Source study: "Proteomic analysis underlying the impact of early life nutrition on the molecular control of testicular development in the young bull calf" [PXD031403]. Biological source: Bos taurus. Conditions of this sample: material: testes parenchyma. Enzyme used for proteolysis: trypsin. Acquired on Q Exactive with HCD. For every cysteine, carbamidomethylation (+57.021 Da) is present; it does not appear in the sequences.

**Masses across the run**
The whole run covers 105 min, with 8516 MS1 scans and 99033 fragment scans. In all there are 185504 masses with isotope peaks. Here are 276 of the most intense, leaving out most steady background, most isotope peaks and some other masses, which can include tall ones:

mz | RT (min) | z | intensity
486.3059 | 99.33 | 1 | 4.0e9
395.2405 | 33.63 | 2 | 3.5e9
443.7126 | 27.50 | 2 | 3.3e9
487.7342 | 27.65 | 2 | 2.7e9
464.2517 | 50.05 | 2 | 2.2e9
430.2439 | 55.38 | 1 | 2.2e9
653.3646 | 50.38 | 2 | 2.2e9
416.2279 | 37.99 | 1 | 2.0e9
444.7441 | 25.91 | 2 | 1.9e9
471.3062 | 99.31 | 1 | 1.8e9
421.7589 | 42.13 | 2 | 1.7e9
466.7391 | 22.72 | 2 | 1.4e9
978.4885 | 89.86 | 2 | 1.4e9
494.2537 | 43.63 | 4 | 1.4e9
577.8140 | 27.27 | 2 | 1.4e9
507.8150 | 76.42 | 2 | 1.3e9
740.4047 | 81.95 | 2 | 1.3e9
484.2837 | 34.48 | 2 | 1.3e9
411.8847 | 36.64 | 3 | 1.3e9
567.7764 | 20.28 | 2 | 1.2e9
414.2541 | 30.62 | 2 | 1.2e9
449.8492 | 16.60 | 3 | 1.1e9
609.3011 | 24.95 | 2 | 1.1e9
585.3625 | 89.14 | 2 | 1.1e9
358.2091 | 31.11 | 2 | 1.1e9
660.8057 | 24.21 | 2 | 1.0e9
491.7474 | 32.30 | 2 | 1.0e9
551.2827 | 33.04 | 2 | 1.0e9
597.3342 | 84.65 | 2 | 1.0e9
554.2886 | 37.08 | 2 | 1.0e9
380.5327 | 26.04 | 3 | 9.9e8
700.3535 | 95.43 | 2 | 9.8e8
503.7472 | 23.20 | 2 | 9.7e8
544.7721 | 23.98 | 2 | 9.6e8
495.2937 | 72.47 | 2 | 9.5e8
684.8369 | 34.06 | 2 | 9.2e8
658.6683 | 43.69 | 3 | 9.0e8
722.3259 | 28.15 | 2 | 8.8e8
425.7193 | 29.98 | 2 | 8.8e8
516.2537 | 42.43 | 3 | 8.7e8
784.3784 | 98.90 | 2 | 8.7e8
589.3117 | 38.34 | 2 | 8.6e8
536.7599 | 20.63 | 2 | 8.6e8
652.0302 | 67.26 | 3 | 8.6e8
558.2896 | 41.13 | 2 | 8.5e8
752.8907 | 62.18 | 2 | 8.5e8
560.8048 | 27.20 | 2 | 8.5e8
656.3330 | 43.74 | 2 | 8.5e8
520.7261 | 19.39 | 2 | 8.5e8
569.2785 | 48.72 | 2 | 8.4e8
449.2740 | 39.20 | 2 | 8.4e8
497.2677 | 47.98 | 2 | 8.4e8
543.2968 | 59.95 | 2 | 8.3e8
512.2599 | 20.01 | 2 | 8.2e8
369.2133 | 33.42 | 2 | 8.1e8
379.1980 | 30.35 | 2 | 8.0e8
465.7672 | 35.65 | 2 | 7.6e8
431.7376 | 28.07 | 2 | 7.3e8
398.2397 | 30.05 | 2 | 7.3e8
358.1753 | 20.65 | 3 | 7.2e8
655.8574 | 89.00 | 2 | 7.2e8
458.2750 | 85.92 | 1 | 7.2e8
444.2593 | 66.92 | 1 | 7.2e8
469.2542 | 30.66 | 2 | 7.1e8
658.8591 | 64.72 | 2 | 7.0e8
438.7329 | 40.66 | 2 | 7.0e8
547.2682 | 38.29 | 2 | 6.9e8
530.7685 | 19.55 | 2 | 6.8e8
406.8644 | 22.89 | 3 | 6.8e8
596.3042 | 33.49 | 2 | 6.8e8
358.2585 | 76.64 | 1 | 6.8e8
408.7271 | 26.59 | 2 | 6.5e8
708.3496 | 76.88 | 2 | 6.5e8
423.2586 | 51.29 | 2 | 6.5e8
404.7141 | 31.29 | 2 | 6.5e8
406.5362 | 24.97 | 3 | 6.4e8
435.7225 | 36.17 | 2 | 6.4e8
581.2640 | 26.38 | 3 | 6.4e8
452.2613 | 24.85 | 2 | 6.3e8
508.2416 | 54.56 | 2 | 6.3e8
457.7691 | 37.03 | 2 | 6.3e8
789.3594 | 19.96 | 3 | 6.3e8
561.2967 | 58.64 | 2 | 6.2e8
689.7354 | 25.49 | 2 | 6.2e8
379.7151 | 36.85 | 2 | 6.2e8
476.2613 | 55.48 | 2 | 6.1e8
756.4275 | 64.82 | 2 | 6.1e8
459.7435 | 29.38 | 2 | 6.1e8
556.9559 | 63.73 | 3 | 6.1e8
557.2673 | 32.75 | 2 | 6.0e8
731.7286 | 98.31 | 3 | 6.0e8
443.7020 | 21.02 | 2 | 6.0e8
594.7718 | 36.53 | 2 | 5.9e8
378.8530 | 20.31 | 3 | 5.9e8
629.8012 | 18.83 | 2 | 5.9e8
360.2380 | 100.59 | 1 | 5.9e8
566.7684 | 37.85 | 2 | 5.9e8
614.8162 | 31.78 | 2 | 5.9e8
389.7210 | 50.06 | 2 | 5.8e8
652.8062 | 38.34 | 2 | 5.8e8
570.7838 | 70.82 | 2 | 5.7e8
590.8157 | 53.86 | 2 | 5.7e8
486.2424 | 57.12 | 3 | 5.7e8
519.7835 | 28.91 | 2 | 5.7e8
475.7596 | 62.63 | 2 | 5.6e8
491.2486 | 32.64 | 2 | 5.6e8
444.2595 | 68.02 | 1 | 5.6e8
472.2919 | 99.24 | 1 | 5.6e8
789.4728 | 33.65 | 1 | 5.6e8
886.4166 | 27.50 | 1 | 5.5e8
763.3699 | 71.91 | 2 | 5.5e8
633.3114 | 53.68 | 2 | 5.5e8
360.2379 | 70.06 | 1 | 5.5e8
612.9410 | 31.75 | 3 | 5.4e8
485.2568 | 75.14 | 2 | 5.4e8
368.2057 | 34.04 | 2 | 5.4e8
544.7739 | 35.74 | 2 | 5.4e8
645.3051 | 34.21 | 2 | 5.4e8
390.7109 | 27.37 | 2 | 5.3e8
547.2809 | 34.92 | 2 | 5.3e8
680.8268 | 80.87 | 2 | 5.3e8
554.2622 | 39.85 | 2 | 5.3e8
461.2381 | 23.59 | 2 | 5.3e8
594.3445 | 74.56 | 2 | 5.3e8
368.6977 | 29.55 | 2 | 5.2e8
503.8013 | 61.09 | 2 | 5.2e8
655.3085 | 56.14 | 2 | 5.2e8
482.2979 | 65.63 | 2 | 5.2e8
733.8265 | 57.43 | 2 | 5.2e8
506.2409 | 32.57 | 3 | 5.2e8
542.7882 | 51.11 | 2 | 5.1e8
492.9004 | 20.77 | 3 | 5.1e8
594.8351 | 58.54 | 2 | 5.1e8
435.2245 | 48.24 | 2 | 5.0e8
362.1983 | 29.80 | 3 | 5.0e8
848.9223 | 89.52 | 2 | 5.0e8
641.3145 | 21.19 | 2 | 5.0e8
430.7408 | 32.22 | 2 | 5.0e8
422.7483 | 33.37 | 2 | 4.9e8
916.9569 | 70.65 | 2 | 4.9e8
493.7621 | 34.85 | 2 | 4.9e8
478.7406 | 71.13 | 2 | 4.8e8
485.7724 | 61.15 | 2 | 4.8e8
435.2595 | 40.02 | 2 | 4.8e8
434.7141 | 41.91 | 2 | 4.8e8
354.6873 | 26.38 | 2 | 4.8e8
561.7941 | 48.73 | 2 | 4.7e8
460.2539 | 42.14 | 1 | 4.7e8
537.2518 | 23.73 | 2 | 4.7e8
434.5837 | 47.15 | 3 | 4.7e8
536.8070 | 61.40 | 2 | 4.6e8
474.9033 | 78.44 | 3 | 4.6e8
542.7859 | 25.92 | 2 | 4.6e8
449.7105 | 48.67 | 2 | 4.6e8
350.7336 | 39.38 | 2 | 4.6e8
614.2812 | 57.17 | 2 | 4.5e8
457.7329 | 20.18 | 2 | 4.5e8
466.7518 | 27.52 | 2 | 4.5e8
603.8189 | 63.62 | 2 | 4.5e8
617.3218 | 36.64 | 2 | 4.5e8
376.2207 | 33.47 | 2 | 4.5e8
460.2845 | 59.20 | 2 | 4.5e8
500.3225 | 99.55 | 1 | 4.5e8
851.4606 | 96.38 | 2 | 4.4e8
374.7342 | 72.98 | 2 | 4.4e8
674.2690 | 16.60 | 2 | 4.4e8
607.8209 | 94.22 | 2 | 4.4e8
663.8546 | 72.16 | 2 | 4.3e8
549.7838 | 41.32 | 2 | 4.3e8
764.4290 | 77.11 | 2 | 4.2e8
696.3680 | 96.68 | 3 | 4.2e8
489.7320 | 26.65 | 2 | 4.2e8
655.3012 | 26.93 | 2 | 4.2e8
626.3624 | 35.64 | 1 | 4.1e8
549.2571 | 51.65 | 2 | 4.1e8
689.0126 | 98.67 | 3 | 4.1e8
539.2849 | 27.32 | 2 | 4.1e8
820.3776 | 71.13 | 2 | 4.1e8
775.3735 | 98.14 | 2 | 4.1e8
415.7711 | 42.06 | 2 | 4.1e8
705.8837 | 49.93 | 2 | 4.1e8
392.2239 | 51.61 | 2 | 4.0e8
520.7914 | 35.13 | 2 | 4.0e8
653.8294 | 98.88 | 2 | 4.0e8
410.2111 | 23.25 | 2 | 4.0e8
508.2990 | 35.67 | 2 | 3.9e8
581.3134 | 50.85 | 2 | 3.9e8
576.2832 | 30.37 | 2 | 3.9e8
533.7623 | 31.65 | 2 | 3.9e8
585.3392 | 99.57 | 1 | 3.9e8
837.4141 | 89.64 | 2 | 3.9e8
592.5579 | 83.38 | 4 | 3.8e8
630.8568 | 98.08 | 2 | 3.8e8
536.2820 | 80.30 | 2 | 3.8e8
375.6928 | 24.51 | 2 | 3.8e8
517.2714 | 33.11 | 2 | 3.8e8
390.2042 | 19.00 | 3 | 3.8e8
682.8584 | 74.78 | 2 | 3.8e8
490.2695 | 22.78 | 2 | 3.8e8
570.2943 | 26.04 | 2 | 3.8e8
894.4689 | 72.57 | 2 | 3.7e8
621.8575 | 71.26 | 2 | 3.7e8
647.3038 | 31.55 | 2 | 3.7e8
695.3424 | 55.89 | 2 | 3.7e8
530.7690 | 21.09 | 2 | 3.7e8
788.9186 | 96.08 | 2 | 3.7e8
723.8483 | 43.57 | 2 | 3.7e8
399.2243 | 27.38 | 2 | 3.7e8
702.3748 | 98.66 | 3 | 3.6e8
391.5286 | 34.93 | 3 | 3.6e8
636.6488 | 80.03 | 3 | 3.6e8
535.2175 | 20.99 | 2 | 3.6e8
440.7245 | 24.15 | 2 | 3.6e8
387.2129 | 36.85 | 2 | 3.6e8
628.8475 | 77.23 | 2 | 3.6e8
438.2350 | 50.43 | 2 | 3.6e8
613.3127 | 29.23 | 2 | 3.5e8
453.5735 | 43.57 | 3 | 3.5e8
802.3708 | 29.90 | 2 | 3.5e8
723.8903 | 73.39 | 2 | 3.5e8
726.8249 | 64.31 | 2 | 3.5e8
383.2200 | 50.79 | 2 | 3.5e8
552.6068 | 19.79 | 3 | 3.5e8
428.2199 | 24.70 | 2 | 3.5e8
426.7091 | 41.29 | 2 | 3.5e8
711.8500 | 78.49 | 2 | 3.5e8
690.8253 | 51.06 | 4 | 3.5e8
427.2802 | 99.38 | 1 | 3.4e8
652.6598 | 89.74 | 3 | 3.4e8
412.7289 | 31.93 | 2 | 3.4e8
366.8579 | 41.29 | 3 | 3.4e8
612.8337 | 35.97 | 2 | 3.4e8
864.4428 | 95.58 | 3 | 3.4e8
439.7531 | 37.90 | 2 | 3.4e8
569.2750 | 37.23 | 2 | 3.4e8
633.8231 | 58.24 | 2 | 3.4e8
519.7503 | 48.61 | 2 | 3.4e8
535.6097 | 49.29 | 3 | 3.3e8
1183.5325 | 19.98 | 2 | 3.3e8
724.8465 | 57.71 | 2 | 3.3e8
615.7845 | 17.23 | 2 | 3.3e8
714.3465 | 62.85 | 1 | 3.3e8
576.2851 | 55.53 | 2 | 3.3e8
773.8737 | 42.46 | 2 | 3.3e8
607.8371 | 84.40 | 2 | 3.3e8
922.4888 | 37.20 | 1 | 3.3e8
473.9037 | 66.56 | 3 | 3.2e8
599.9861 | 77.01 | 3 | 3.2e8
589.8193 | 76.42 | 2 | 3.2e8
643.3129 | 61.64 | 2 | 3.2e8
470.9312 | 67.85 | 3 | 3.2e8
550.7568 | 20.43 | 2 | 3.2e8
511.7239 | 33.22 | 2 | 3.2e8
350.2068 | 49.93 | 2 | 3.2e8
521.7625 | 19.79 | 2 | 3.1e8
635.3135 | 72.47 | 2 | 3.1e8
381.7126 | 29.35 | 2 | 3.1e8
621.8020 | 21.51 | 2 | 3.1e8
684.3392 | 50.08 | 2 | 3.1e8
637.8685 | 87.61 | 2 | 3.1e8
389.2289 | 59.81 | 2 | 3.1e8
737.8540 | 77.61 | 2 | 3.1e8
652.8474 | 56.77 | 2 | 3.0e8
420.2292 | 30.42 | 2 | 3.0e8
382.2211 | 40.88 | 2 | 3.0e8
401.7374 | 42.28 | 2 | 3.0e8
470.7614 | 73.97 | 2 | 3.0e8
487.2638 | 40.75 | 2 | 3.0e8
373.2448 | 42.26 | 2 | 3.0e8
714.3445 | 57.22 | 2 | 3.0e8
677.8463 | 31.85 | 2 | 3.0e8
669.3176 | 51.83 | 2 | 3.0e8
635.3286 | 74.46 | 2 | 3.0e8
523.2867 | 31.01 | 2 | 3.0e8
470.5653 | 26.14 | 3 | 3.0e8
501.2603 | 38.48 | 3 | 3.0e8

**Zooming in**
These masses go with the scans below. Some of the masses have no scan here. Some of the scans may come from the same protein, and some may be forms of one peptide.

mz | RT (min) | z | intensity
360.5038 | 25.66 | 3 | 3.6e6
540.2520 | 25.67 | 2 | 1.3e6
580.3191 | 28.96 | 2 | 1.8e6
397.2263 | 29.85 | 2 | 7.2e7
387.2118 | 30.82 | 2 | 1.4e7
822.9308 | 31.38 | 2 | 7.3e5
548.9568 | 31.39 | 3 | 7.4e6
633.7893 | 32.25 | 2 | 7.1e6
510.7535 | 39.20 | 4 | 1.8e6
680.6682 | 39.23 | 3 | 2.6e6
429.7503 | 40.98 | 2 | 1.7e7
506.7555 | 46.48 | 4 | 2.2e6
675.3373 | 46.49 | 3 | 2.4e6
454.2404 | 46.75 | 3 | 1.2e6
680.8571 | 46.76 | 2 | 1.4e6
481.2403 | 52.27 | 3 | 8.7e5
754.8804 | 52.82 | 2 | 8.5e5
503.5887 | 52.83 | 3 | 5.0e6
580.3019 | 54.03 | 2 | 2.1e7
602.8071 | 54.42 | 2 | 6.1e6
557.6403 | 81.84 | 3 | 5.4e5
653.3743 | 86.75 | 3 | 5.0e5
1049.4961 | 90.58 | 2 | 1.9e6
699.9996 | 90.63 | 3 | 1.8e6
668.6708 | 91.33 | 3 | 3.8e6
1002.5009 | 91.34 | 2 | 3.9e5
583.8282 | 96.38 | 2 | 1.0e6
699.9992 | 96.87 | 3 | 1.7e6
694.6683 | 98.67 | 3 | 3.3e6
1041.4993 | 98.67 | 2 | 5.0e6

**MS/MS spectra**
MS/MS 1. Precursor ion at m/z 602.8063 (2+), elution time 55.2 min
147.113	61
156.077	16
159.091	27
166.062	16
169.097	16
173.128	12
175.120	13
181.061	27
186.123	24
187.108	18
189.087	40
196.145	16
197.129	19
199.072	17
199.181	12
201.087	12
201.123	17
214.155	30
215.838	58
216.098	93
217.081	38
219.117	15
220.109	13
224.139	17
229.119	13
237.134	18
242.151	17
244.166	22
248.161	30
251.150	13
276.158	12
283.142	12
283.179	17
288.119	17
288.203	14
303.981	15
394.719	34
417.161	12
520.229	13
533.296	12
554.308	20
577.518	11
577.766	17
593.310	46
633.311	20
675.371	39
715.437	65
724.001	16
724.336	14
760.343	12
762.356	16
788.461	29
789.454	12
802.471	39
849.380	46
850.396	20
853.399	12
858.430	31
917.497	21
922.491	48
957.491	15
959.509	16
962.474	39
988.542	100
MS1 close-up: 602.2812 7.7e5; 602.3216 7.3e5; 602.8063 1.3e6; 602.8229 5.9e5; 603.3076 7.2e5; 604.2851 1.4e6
Explained peaks: 147.113 = y1; 189.087 = a2; 199.072 = b2-H2O; 217.081 = b2; 288.119 = b3; 417.161 = b4; 533.296 = y5; 675.371 = y7; 788.461 = y8; 917.497 = y9; 988.542 = y10
Proposed peptide: SEAELAAALSDK 99%
Source protein: Lamin-B2 (LMNB2, F1MJI7)
Likely co-fragmented peptide: QLLSELDEEK [z=2] - 242.151 = b2; 276.158 = y2; 520.229 = y4; 633.311 = y5; 762.356 = y6; 962.474 = y8

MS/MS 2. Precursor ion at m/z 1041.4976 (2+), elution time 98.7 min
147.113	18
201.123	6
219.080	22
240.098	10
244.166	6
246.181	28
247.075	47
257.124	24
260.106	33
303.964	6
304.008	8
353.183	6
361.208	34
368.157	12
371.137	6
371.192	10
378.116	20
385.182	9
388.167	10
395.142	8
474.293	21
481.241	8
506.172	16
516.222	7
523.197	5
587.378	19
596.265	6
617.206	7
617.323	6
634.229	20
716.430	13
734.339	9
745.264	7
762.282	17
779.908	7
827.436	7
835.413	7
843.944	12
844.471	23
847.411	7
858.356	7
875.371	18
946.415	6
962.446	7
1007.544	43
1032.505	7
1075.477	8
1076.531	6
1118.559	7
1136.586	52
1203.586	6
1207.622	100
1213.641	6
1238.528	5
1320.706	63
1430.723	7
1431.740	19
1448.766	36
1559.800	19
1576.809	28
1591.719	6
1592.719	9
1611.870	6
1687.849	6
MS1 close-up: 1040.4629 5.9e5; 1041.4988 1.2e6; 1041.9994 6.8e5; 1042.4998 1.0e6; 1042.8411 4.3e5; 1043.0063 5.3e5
Explained peaks: 147.113 = y1; 219.080 = a2; 246.181 = y2; 247.075 = b2; 257.124 = internal QQ; 260.106 = internal MQ; 353.183 = internal QEL-H2O; 361.208 = y3; 371.192 = internal QEL; 378.116 = b3; 385.182 = internal QQQ; 388.167 = internal MQQ; 474.293 = y4; 506.172 = b4; 516.222 = internal MQQQ; 587.378 = y5; 617.206 = b5-NH3; 634.229 = b5; 745.264 = b6-NH3; 762.282 = b6; 779.908 = y13-H2O 2+; 843.944 = y14-H2O 2+; 844.471 = y7; 858.356 = b7-NH3; 875.371 = b7; 946.415 = b8; 1007.544 = y8; 1032.505 = parent-H2O 2+; 1136.586 = y9; 1207.622 = y10; 1238.528 = b10; 1320.706 = y11; 1431.740 = y12-NH3; 1448.766 = y12; 1559.800 = y13-NH3; 1576.809 = y13; 1687.849 = y14-NH3
Proposed peptide: DMMQQQLAEYQELLDVK 99%
Source protein: Lamin-B2 (LMNB2, F1MJI7)

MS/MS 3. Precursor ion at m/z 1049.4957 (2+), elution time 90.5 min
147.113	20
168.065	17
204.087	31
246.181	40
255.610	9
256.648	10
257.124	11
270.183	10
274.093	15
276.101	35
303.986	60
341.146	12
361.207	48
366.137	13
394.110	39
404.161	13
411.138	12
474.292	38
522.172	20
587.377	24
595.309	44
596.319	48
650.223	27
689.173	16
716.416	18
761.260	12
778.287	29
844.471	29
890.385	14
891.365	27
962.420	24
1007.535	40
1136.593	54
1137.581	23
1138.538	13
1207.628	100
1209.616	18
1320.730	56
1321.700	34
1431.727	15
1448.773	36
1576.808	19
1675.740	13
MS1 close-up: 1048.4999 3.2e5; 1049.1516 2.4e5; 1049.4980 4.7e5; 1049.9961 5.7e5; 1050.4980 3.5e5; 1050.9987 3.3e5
Against scan 2, this peptide measures about 16.00 Da heavier. The peaks in common include scan 2's y5, y7, y8, y9, y10, y11, y12 and y13. Shifted by that mass: that scan's b3 to 394.110, b4 to 522.172, b5 to 650.223, b6 to 778.287, b7 to 891.365.
Explained peaks: 147.113 = y1; 246.181 = y2; 257.124 = internal QQ; 276.101 = internal M(+15.99)Q; 361.207 = y3; 394.110 = b3; 404.161 = internal M(+15.99)QQ; 474.292 = y4; 522.172 = b4; 587.377 = y5; 595.309 = y10-H2O 2+; 650.223 = b5; 716.416 = y6; 761.260 = b6-NH3; 778.287 = b6; 844.471 = y7; 891.365 = b7; 962.420 = b8; 1007.535 = y8; 1136.593 = y9; 1207.628 = y10; 1320.730 = y11; 1431.727 = y12-NH3; 1448.773 = y12; 1576.808 = y13
Proposed peptide: DMM(+15.99)QQQLAEYQELLDVK 80%; else DM(+15.99)MQQQLAEYQELLDVK 20%
Too few site-determining ions to place the modification firmly.
Source protein: Lamin-B2 (LMNB2, F1MJI7)

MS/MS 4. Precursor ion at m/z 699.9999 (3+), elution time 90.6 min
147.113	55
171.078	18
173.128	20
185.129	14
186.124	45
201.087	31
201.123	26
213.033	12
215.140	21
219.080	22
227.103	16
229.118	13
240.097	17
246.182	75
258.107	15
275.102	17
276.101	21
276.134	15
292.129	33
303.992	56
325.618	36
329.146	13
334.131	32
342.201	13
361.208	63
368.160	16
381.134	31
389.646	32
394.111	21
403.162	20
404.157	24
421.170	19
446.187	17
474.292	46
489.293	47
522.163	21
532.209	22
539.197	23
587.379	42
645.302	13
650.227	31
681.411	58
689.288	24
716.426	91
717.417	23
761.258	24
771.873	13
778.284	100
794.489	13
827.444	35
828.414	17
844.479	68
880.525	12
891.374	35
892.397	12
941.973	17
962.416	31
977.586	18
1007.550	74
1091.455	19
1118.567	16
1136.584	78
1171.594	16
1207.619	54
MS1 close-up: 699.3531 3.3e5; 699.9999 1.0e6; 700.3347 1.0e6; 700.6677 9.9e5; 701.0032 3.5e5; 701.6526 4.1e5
Against scan 2, this peptide measures about 16.00 Da heavier. The peaks in common include that scan's y2, y3, y4, y5, y7, y8, y9 and y10. Shifted by that mass: scan 2's b3 to 394.111, b4 to 522.163, b5 to 650.227, b6 to 778.284, b7 to 891.374.
Explained peaks: 147.113 = y1; 185.129 = internal LA; 201.087 = internal AE; 201.123 = internal LD-CO; 219.080 = a2; 229.118 = internal LD; 240.097 = internal QE-H2O; 246.182 = y2; 258.107 = internal QE; 276.101 = internal M(+15.99)Q; 292.129 = internal YQ; 342.201 = internal LLD; 361.208 = y3; 394.111 = b3; 403.162 = internal EYQ-H2O; 404.157 = internal M(+15.99)QQ; 421.170 = internal EYQ; 474.292 = y4; 522.163 = b4; 587.379 = y5; 650.227 = b5; 716.426 = y6; 761.258 = b6-NH3; 778.284 = b6; 827.444 = y7-NH3; 844.479 = y7; 891.374 = b7; 962.416 = b8; 1007.550 = y8; 1091.455 = b9; 1118.567 = y9-H2O; 1136.584 = y9; 1207.619 = y10
Proposed peptide: DMM(+15.99)QQQLAEYQELLDVK 70%; else DM(+15.99)MQQQLAEYQELLDVK 30%
Too few site-determining ions to place the modification firmly.
Source protein: Lamin-B2 (LMNB2, F1MJI7)

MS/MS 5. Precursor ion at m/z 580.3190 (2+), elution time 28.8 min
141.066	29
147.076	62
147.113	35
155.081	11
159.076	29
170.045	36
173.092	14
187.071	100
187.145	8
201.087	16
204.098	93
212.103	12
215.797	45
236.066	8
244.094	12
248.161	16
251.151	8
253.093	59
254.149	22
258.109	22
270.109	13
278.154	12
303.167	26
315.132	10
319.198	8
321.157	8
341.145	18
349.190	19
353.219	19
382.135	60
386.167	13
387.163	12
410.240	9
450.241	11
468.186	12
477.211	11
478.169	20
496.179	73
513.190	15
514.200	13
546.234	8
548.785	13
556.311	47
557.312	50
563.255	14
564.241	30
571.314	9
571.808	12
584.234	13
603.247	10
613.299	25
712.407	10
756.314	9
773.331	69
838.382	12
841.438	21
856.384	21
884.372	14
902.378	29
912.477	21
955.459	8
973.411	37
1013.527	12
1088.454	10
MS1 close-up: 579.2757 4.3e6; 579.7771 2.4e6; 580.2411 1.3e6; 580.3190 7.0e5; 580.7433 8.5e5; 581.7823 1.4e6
Explained peaks: 147.113 = y1; 248.161 = y2; 319.198 = y3; 571.314 = parent-H2O 2+; 571.808 = parent-NH3 2+; 841.438 = b7; 912.477 = b8; 1013.527 = b9
Proposed peptide: LRAELEEATK 90%
Source protein: Lamin-B2 (LMNB2, F1MJI7)
Likely co-fragmented peptide: ADAECYTAMK [z=2] - 187.071 = b2; 258.109 = b3; 278.154 = y2; 349.190 = y3; 450.241 = y4; 613.299 = y5; 773.331 = y6; 902.378 = y7; 973.411 = y8

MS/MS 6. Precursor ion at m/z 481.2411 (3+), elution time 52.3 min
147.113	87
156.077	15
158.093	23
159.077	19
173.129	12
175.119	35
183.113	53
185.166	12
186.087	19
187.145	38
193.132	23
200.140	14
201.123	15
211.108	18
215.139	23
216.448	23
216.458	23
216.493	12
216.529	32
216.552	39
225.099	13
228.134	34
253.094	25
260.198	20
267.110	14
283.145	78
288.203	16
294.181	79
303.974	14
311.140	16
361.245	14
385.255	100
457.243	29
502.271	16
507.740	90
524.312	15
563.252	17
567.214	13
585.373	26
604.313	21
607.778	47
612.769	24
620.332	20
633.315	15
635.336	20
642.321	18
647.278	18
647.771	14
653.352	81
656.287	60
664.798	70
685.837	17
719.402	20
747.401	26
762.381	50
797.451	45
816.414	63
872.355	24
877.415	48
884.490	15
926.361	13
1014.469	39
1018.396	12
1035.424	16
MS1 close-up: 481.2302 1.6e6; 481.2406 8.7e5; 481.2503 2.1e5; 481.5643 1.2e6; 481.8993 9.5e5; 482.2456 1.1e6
Explained peaks: 158.093 = y1-NH3; 159.077 = b2; 175.119 = y1; 193.132 = y3 2+; 288.203 = y2; 385.255 = y3; 502.271 = y9-H2O 2+; 585.373 = y5; 633.315 = y11-H2O 2+; 642.321 = y11 2+; 685.837 = y12 2+; 797.451 = y7; 884.490 = y8; 926.361 = b9-H2O
Proposed peptide: ASFDHSPDSLPLR 99%
Source protein: [histone-H3]-N(6),N(6)-dimethyl-L-lysine(4) FAD-dependent demethylase (KDM1B, A0A3Q1LGR3)
Likely co-fragmented peptide: LNAEHDGTFYFK [z=3] - 147.113 = y1; 228.134 = b2; 294.181 = y2; 457.243 = y3; 604.313 = y4; 762.381 = y6; 877.415 = y7; 1014.469 = y8

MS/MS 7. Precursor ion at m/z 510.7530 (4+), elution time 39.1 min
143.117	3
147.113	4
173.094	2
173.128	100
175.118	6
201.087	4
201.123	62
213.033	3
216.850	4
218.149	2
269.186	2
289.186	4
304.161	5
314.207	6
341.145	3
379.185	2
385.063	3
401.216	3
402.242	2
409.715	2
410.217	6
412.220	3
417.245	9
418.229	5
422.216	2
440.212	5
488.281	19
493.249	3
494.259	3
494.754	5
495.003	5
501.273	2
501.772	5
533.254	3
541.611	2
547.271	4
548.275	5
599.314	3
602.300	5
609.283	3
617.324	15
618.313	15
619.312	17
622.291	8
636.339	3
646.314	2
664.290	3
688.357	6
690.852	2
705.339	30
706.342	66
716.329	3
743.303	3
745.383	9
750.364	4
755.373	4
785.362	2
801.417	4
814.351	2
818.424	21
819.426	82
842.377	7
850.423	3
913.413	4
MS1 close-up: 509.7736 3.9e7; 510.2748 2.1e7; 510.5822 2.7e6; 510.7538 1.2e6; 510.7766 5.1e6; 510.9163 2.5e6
Explained peaks: 175.118 = y1; 402.242 = y3; 494.754 = parent-CH4SO 4+; 495.003 = parent-CH4SO 4+ isotope; 541.611 = y13 3+; 617.324 = y10-H2O 2+; 646.314 = y5; 690.852 = y11 2+
Proposed peptide: M(+15.99)AQALEELRAQHDEQVR 90%
Source protein: Lamin-B2 (LMNB2, F1MJI7)
Likely co-fragmented peptide: VGGHAAEYGAEALER [z=3] - 304.161 = y2; 417.245 = y3; 422.216 = b5; 488.281 = y4; 493.249 = b6; 622.291 = b7; 688.357 = y6; 745.383 = y7; 842.377 = b9; 913.413 = b10

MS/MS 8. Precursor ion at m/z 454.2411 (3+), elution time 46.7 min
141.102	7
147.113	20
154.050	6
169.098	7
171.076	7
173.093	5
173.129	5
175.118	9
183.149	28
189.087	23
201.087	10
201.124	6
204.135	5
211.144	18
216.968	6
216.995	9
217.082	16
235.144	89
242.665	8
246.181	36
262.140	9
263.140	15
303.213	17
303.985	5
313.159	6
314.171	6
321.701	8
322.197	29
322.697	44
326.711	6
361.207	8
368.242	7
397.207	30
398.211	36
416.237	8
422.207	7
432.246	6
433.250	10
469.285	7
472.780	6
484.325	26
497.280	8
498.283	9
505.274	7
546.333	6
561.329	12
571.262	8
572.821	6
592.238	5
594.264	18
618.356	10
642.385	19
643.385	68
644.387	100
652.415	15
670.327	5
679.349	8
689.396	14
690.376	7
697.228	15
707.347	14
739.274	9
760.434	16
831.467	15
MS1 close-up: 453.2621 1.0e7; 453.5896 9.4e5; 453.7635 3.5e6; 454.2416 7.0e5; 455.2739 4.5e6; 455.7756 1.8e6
Compared with scan 1, the neutral mass is about 156.10 Da heavier. Recurring here: that scan's b2. Moved by the same mass: scan 1's y1 to 303.213 (y2 here), y5 to 689.396 (y6 here), y7 to 831.467 (y8 here).
Explained peaks: 175.118 = y1; 189.087 = a2; 217.082 = b2; 303.213 = y2; 416.237 = y8 2+; 472.780 = y9 2+; 505.274 = y4; 572.821 = y11 2+; 618.356 = y5; 689.396 = y6; 760.434 = y7; 831.467 = y8
Proposed peptide: SEAELAAALSDKR 90%
Source protein: Lamin-B2 (LMNB2, F1MJI7)

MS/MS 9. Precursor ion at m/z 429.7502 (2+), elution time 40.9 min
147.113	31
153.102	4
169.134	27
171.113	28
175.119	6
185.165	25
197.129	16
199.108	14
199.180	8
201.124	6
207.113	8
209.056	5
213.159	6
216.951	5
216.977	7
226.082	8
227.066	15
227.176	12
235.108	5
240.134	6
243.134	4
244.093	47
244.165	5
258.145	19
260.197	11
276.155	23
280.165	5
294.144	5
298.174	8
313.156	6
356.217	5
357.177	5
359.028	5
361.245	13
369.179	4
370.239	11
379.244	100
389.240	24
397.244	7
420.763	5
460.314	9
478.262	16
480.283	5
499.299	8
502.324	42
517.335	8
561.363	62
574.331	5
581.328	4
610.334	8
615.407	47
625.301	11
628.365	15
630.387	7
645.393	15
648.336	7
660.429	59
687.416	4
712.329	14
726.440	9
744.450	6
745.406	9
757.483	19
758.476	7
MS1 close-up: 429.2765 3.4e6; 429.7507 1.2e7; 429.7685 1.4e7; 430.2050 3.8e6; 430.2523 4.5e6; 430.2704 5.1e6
Explained peaks: 147.113 = y1; 226.082 = b2-H2O; 227.066 = b2-NH3; 244.093 = b2; 258.145 = y2-H2O; 276.155 = y2; 356.217 = internal LLE; 357.177 = b3; 389.240 = y3; 502.324 = y4; 615.407 = y5; 726.440 = y6-NH3
Proposed peptide: DQILLEK 80%; else another sequence or form 20%
Likely co-fragmented peptide: TPVTVTLK [z=2] - 199.108 = b2; 260.197 = y2; 298.174 = b3; 361.245 = y3; 460.314 = y4; 561.363 = y5; 660.429 = y6; 757.483 = y7

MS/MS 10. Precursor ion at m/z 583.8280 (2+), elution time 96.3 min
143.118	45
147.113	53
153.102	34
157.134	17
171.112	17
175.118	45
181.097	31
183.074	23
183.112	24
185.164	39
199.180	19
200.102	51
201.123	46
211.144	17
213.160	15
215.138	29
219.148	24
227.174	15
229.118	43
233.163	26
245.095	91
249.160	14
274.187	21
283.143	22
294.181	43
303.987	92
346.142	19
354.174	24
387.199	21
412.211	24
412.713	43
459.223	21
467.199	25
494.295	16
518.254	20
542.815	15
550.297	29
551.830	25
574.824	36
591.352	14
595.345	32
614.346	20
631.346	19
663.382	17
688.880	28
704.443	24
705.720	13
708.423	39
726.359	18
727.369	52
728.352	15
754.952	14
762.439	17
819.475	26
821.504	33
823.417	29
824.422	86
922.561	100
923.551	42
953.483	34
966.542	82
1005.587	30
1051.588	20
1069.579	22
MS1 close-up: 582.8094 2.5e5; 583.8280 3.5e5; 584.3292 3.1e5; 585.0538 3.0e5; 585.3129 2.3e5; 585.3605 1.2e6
Explained peaks: 147.113 = y1; 181.097 = b2-CH4SO; 245.095 = b2; 294.181 = y2; 346.142 = b3; 459.223 = b4; 494.295 = y4; 551.830 = parent-CH4SO 2+; 574.824 = parent-H2O 2+; 595.345 = y5; 708.423 = y6; 821.504 = y7; 922.561 = y8; 1005.587 = y9-CH4SO; 1051.588 = y9-H2O; 1069.579 = y9
Proposed peptide: PM(+15.99)TLLTSLFK 95%
Source protein: CCA tRNA nucleotidyltransferase 1, mitochondrial (TRNT1, A0A3Q1MPE4)

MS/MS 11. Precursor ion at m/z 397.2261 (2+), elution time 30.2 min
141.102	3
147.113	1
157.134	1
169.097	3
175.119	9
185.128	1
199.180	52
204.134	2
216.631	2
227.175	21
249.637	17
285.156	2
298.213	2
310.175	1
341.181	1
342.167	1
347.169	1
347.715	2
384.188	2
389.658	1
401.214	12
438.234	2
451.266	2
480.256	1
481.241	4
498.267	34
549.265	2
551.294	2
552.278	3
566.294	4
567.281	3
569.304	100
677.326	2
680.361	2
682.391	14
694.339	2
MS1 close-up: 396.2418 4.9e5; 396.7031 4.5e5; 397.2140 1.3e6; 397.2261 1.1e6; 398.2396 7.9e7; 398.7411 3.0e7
Explained peaks: no ion series assigned
Proposed peptide: unassigned

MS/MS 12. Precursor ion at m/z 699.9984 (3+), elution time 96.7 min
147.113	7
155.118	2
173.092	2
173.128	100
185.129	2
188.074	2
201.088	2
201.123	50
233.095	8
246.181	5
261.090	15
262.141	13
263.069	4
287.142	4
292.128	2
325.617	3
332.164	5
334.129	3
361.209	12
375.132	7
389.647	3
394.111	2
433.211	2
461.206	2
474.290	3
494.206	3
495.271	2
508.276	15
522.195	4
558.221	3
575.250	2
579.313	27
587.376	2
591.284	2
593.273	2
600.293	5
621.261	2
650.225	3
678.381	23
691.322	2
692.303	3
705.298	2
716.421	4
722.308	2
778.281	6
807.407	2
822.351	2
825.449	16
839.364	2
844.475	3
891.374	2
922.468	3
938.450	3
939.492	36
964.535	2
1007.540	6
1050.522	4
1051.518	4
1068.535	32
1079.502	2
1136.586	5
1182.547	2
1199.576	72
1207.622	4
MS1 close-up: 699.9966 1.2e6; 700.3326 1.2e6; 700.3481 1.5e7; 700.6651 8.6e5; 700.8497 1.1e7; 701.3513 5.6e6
Against scan 2, this peptide measures about 15.99 Da heavier. The peaks in common include that scan's y2, y3, y4, y5, y7, y8, y9 and y10. Moved by the same mass: that scan's b2 to 263.069, b3 to 394.111, b5 to 650.225, b6 to 778.281, b7 to 891.374.
Explained peaks: 147.113 = y1; 246.181 = y2; 263.069 = b2; 361.209 = y3; 394.111 = b3; 474.290 = y4; 495.271 = y8-H2O 2+; 587.376 = y5; 650.225 = b5; 716.421 = y6; 778.281 = b6; 844.475 = y7; 891.374 = b7; 1007.540 = y8; 1136.586 = y9; 1207.622 = y10
Proposed peptide: DM(+15.99)MQQQLAEYQELLDVK 80%; else DMM(+15.99)QQQLAEYQELLDVK 10%
Too few site-determining ions to place the modification firmly.
Source protein: Lamin-B2 (LMNB2, F1MJI7)
Likely co-fragmented peptide: TVMENFVAFVDK [z=2] - 201.123 = b2; 262.141 = y2; 332.164 = b3; 461.206 = b4; 508.276 = y4; 575.250 = b5; 579.313 = y5; 678.381 = y6; 825.449 = y7; 939.492 = y8; 1068.535 = y9; 1199.576 = y10

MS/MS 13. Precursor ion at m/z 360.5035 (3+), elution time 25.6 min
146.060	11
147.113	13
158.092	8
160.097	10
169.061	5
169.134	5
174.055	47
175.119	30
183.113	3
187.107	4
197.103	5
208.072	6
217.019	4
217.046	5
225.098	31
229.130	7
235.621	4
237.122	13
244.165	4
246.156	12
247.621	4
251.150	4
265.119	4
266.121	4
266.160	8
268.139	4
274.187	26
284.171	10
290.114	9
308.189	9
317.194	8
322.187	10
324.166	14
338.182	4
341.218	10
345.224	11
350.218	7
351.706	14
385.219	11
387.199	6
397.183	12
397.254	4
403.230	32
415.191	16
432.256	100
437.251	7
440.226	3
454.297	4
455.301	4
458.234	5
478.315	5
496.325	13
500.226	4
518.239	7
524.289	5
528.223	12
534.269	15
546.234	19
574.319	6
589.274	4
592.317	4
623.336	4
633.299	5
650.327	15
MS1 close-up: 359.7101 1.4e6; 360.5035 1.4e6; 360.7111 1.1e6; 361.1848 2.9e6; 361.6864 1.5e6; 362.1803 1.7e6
Explained peaks: 158.092 = y1-NH3; 175.119 = y1; 268.139 = b2-H2O; 274.187 = y2; 385.219 = y3-H2O; 387.199 = a3; 397.183 = b3-H2O; 403.230 = y3; 415.191 = b3; 518.239 = a4; 528.223 = b4-H2O; 534.269 = y4; 546.234 = b4
Proposed peptide: EREMMEVR 99%
Source protein: Lamin-B2 (LMNB2, F1MJI7)

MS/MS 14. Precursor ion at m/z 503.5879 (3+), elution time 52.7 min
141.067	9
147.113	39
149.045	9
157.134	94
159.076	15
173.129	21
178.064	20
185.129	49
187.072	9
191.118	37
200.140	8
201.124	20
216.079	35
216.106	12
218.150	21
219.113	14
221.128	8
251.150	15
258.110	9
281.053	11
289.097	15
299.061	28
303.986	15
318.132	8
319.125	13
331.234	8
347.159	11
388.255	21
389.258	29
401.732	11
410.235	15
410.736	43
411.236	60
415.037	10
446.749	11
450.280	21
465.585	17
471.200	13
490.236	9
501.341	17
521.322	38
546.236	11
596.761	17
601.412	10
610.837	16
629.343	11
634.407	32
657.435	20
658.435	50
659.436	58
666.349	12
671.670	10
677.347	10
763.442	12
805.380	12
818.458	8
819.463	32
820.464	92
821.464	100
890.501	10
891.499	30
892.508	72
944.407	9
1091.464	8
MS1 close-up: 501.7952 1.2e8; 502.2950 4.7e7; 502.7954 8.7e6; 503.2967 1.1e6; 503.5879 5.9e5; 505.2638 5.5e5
Explained peaks: 147.113 = y1; 289.097 = b2; 446.749 = y7 2+; 450.280 = y3; 471.200 = b4-H2O; 521.322 = y4; 610.837 = y10 2+; 634.407 = y5; 666.349 = y11-NH3 2+; 763.442 = y6
Proposed peptide: CQSLQEELAFRK 90%
Source protein: Lamin-B2 (LMNB2, F1MJI7)

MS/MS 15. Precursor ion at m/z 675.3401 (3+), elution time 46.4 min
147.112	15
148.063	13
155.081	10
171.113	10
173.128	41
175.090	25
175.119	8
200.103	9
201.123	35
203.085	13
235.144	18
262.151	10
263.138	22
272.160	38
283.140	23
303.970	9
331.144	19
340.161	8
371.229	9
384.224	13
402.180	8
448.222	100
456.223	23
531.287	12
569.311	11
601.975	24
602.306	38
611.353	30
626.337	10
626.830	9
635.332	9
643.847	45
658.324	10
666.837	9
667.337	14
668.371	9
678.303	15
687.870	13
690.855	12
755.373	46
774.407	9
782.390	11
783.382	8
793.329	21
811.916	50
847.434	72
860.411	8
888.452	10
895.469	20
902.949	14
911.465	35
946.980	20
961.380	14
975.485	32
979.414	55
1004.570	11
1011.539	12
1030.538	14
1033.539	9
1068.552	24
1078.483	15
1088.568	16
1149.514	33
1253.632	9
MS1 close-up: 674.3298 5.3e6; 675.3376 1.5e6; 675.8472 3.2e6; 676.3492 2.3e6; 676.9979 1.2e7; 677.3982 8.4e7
Explained peaks: 175.090 = a2; 175.119 = y1; 203.085 = b2; 331.144 = b3; 384.224 = internal AQAL; 402.180 = b4; 456.223 = y7 2+; 531.287 = y4; 626.337 = y10 2+; 690.855 = y11 2+; 755.373 = y12 2+; 783.382 = y6; 811.916 = y13 2+; 847.434 = y14 2+; 902.949 = y15-NH3 2+; 911.465 = y15 2+; 946.980 = y16 2+
Proposed peptide: MAQALEELRAQHDEQVR 99%
Source protein: Lamin-B2 (LMNB2, F1MJI7)

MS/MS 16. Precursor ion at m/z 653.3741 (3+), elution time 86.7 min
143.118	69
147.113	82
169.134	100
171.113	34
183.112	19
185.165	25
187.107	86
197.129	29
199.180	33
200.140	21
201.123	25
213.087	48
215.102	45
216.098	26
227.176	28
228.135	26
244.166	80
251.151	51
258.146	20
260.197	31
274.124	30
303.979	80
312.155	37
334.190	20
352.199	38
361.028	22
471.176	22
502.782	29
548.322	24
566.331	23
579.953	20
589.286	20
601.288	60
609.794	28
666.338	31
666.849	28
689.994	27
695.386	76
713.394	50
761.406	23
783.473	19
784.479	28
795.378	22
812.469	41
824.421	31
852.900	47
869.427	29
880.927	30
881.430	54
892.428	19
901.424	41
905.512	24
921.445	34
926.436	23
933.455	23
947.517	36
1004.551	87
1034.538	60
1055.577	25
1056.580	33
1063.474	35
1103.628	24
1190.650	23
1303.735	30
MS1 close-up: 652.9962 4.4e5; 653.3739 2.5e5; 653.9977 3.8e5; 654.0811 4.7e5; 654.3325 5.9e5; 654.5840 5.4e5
Explained peaks: 143.118 = a2; 147.113 = y1; 171.113 = b2; 244.166 = y2; 258.146 = internal TGV; 502.782 = y9 2+; 947.517 = y8; 1004.551 = y9; 1103.628 = y10; 1190.650 = y11; 1303.735 = y12
Proposed peptide: GLINTGVLSVGPDQHLLPK 90%
Source protein: [histone-H3]-N(6),N(6)-dimethyl-L-lysine(4) FAD-dependent demethylase (KDM1B, A0A3Q1LGR3)
Likely co-fragmented peptide: TIHLTFVPDEEIGGHQGM(+15.99)ELFVK [z=4] - 352.199 = b3; 566.331 = b5; 713.394 = b6; 812.469 = b7

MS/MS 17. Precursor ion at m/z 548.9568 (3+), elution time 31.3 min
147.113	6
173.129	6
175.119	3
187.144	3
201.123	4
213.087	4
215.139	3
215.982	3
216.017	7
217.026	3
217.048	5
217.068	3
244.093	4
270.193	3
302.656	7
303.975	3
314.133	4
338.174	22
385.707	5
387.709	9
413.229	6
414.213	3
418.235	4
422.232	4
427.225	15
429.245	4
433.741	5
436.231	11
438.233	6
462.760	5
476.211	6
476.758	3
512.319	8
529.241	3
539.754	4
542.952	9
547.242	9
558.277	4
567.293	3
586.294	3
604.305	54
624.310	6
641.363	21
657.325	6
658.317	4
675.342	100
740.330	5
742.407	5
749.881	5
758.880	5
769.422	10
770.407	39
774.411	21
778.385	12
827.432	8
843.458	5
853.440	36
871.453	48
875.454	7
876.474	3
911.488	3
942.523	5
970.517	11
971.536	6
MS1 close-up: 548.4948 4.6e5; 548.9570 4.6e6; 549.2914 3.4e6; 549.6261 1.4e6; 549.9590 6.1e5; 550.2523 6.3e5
Explained peaks: 147.113 = y1; 173.129 = internal TV-CO; 201.123 = internal TV; 270.193 = b2; 302.656 = y5 2+; 338.174 = y6 2+; 385.707 = b6 2+; 387.709 = y7 2+; 427.225 = b7-H2O 2+; 436.231 = b7 2+; 438.233 = y8 2+; 476.758 = b8-H2O 2+; 512.319 = b4; 542.952 = parent-H2O 3+; 586.294 = y5-H2O; 604.305 = y5; 641.363 = b5; 658.317 = y6-NH3; 675.342 = y6; 742.407 = a6; 749.881 = b13 2+; 770.407 = b6; 774.411 = y7; 843.458 = a7; 853.440 = b7-H2O; 871.453 = b7; 875.454 = y8; 942.523 = a8; 970.517 = b8
Proposed peptide: IRELEETVAGERDK 99%
Source protein: Lamin-B2 (LMNB2, F1MJI7)

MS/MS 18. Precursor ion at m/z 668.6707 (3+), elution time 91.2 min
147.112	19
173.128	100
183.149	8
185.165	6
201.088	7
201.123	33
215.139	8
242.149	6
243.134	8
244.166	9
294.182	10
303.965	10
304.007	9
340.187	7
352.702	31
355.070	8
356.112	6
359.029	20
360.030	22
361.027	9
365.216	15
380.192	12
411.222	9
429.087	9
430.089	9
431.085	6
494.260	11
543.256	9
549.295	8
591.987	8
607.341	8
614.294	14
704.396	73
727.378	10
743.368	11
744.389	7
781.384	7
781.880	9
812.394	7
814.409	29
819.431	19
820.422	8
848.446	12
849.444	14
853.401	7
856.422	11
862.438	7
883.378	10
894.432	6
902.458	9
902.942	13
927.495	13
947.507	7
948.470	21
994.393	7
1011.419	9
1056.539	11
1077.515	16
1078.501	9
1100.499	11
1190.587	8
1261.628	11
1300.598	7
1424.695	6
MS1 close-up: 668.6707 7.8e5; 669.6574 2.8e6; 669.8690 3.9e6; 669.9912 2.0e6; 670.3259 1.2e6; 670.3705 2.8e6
Explained peaks: 147.112 = y1; 173.128 = a2; 201.088 = internal EA; 201.123 = b2; 215.139 = internal LE-CO; 243.134 = internal LE; 294.182 = y2; 340.187 = internal PLE; 352.702 = y6 2+; 365.216 = y3; 380.192 = internal LEH; 411.222 = internal PLEA; 494.260 = y4; 543.256 = internal LEHY; 607.341 = y5; 704.396 = y6; 743.368 = b6; 781.384 = y13 2+; 781.880 = y13 2+ isotope; 814.409 = b7; 819.431 = y7; 902.458 = y15 2+; 927.495 = b8; 948.470 = y8; 1056.539 = b9; 1077.515 = y9; 1190.587 = y10; 1261.628 = y11; 1300.598 = b11; 1424.695 = y12
Proposed peptide: TVLEHYALEEDPLEAFK 99%
Source protein: Mitochondrial import inner membrane translocase subunit TIM50 (TIMM50, Q3SZB3)

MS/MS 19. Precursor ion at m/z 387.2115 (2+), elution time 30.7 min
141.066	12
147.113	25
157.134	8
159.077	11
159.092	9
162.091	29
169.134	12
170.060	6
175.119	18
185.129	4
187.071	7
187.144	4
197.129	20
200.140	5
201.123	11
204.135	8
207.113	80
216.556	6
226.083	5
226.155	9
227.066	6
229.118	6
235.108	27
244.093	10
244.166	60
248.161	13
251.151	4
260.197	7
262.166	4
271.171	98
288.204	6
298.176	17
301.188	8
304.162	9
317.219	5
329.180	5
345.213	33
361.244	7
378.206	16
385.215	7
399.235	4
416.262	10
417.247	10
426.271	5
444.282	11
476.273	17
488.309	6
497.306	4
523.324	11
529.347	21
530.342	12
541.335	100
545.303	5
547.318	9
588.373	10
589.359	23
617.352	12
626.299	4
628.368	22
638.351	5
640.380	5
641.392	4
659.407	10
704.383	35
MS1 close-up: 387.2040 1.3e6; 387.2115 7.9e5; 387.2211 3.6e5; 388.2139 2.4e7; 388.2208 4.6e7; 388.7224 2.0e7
Explained peaks: 175.119 = y1; 201.123 = a2; 229.118 = b2; 378.206 = parent-H2O 2+; 399.235 = y4-NH3; 416.262 = y4; 545.303 = y5
Proposed peptide: EVELGAR 35%; else EVEGALR 25%; else another sequence or form 40%
Another sequence also explains some of the peaks.

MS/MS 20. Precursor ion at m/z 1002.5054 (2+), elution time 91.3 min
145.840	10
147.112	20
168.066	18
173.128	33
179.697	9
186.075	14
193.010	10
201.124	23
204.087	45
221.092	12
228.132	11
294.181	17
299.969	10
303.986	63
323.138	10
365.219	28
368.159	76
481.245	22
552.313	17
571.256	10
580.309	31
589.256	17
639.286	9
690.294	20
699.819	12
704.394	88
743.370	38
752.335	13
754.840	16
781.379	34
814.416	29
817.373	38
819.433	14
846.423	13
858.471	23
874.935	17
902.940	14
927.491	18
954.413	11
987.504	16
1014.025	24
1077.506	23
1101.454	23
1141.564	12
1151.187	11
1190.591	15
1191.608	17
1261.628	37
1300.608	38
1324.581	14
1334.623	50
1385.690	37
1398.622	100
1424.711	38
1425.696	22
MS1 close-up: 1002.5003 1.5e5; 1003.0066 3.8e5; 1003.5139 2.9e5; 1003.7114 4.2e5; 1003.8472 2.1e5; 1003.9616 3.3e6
Same neutral mass as scan 18, in a different charge state and at about the same time. Shared peaks include scan 18's y3, y6, y7, y9, y10, y11, y12 and y13 2+.
Explained peaks: 147.112 = y1; 173.128 = a2; 201.124 = b2; 294.181 = y2; 365.219 = y3; 552.313 = a5; 580.309 = b5; 704.394 = y6; 743.370 = b6; 781.379 = y13 2+; 814.416 = b7; 819.433 = y7; 927.491 = b8; 1077.506 = y9; 1190.591 = y10; 1261.628 = y11; 1300.608 = b11; 1424.711 = y12
Proposed peptide: TVLEHYALEEDPLEAFK 99%
Source protein: Mitochondrial import inner membrane translocase subunit TIM50 (TIMM50, Q3SZB3)

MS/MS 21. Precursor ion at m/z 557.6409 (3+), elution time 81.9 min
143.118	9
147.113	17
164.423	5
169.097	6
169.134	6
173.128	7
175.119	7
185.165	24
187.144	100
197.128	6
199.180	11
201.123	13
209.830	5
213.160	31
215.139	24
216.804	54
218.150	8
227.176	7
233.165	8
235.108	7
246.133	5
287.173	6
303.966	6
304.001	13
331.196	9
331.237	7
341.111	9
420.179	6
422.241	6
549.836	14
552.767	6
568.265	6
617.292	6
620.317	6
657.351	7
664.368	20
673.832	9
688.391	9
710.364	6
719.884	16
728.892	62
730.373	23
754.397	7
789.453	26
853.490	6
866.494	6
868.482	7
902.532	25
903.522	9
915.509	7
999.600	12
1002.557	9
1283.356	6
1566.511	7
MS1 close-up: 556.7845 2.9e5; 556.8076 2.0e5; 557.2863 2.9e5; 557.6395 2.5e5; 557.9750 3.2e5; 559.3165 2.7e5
Explained peaks: 147.113 = y1; 187.144 = a2; 197.128 = b2-H2O; 201.123 = y2-NH3; 215.139 = b2; 218.150 = y2; 331.237 = y3; 549.836 = y10 2+; 664.368 = y12 2+; 719.884 = y13-H2O 2+; 728.892 = y13 2+; 754.397 = b14-NH3 2+; 999.600 = y9
Proposed peptide: TLENDVAELRAQLAK 99%
Source protein: Lamin-B2 (LMNB2, F1MJI7)

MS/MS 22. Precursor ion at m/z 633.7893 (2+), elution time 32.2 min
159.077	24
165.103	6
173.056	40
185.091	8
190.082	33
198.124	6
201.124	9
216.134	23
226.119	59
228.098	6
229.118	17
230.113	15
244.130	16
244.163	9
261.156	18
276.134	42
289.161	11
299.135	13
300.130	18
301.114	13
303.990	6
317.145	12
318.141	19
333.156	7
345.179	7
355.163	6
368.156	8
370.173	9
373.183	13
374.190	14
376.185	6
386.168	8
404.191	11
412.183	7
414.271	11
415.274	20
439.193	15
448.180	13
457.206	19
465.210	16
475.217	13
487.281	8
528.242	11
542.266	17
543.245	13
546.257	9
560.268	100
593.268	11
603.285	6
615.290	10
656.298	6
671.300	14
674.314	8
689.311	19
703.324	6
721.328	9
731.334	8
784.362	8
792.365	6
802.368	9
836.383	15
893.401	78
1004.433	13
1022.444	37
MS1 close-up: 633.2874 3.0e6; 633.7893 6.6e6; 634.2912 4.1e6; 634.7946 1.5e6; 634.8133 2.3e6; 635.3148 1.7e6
Explained peaks: 159.077 = b2; 173.056 = y2-NH3; 190.082 = y2; 230.113 = b3; 276.134 = internal GAF; 299.135 = b4-H2O; 300.130 = y3-H2O; 301.114 = y3-NH3; 317.145 = b4; 318.141 = y3; 333.156 = internal FQG; 386.168 = b5-H2O; 404.191 = internal QGAF; 448.180 = y4-NH3; 457.206 = b6-H2O; 465.210 = y4; 475.217 = b6; 528.242 = b7-H2O; 546.257 = b7; 593.268 = y6; 656.298 = b8-H2O; 674.314 = b8; 721.328 = y7; 731.334 = b9; 784.362 = b10-H2O; 792.365 = y8; 802.368 = b10
Proposed peptide: SAASSAAQGAFQGN 99%
Source protein: Secretory carrier-associated membrane protein (SCAMP2, A6QR35)
Likely co-fragmented peptide: GSVEGFEPSDNK [z=2] - 244.130 = b3; 261.156 = y2; 376.185 = y3; 560.268 = y5; 689.311 = y6; 836.383 = y7; 893.401 = y8; 1022.444 = y9

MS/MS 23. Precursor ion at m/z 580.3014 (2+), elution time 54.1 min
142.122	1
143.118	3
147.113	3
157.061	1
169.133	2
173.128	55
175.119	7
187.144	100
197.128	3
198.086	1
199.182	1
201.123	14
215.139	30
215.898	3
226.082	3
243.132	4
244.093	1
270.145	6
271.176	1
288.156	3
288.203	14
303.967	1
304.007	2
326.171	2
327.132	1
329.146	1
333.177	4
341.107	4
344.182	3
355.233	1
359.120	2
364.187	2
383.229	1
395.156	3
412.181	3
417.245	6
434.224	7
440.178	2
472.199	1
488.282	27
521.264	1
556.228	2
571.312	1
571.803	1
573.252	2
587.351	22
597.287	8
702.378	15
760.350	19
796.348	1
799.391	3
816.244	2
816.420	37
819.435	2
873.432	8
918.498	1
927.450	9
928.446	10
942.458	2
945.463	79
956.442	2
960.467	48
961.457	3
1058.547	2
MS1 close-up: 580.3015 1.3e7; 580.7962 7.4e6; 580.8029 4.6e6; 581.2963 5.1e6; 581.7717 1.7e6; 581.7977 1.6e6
Explained peaks: 175.119 = y1; 187.144 = a2; 197.128 = b2-H2O; 215.139 = b2; 226.082 = internal EN-H2O; 243.132 = internal LE; 244.093 = internal EN; 271.176 = y2-NH3; 288.203 = y2; 326.171 = b3-H2O; 329.146 = internal NDV; 341.107 = internal END-H2O; 344.182 = b3; 359.120 = internal END; 417.245 = y3; 488.282 = y4; 521.264 = y9-NH3 2+; 556.228 = b5-NH3; 573.252 = b5; 587.351 = y5; 702.378 = y6; 799.391 = y7-NH3; 816.420 = y7; 927.450 = y8-H2O; 928.446 = y8-H2O isotope; 945.463 = y8; 1058.547 = y9
Proposed peptide: TLENDVAELR 99%
Source protein: Lamin-B2 (LMNB2, F1MJI7)
Likely co-fragmented peptide: SISLYYTGEK [z=2] - 147.113 = y1; 201.123 = b2; 288.156 = b3; 333.177 = y3; 434.224 = y4; 597.287 = y5; 760.350 = y6; 873.432 = y7; 960.467 = y8

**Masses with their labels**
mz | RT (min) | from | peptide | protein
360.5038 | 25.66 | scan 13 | EREMMEVR | LMNB2
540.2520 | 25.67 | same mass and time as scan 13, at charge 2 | EREMMEVR | LMNB2
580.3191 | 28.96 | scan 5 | LRAELEEATK | LMNB2
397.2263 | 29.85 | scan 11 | no label | -
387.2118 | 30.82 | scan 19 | EVELGAR (only a guess) | -
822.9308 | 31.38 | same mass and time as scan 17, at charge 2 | IRELEETVAGERDK | LMNB2
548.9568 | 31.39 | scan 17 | IRELEETVAGERDK | LMNB2
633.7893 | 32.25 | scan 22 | SAASSAAQGAFQGN | SCAMP2
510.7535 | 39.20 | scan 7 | M(+15.99)AQALEELRAQHDEQVR | LMNB2
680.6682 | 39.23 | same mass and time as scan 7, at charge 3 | M(+15.99)AQALEELRAQHDEQVR | LMNB2
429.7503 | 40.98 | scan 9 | DQILLEK (uncertain) | -
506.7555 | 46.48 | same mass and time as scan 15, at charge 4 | MAQALEELRAQHDEQVR | LMNB2
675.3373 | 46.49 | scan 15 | MAQALEELRAQHDEQVR | LMNB2
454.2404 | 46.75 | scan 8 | SEAELAAALSDKR | LMNB2
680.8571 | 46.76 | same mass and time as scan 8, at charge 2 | SEAELAAALSDKR | LMNB2
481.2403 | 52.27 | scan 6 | ASFDHSPDSLPLR | KDM1B
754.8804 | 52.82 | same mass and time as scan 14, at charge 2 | CQSLQEELAFRK | LMNB2
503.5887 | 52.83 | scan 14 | CQSLQEELAFRK | LMNB2
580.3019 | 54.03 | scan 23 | TLENDVAELR | LMNB2
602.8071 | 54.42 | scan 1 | SEAELAAALSDK | LMNB2
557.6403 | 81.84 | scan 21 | TLENDVAELRAQLAK | LMNB2
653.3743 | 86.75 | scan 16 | GLINTGVLSVGPDQHLLPK | KDM1B
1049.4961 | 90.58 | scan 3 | DMM(+15.99)QQQLAEYQELLDVK (site uncertain) | LMNB2
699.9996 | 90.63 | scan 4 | DMM(+15.99)QQQLAEYQELLDVK (site uncertain) | LMNB2
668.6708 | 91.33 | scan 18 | TVLEHYALEEDPLEAFK | TIMM50
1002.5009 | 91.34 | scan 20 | TVLEHYALEEDPLEAFK | TIMM50
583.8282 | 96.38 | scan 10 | PM(+15.99)TLLTSLFK | TRNT1
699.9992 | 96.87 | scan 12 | DM(+15.99)MQQQLAEYQELLDVK (site uncertain) | LMNB2
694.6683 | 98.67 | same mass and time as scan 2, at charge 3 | DMMQQQLAEYQELLDVK | LMNB2
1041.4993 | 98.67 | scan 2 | DMMQQQLAEYQELLDVK | LMNB2

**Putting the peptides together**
- Scans 1, 2, 3, 4, 5, 7, 8, 12, 13, 14, 15, 17, 21 and 23: 10 peptides of Lamin-B2 (LMNB2, F1MJI7). These scans cover residues 128-137, 163-190, 216-227, 260-276, 339-352 and 361-385 of its 628 residues.
- Scans 6 and 16: 2 peptides of [histone-H3]-N(6),N(6)-dimethyl-L-lysine(4) FAD-dependent demethylase (KDM1B, A0A3Q1LGR3). These scans cover residues 113-125 and 459-477 of its 921 residues.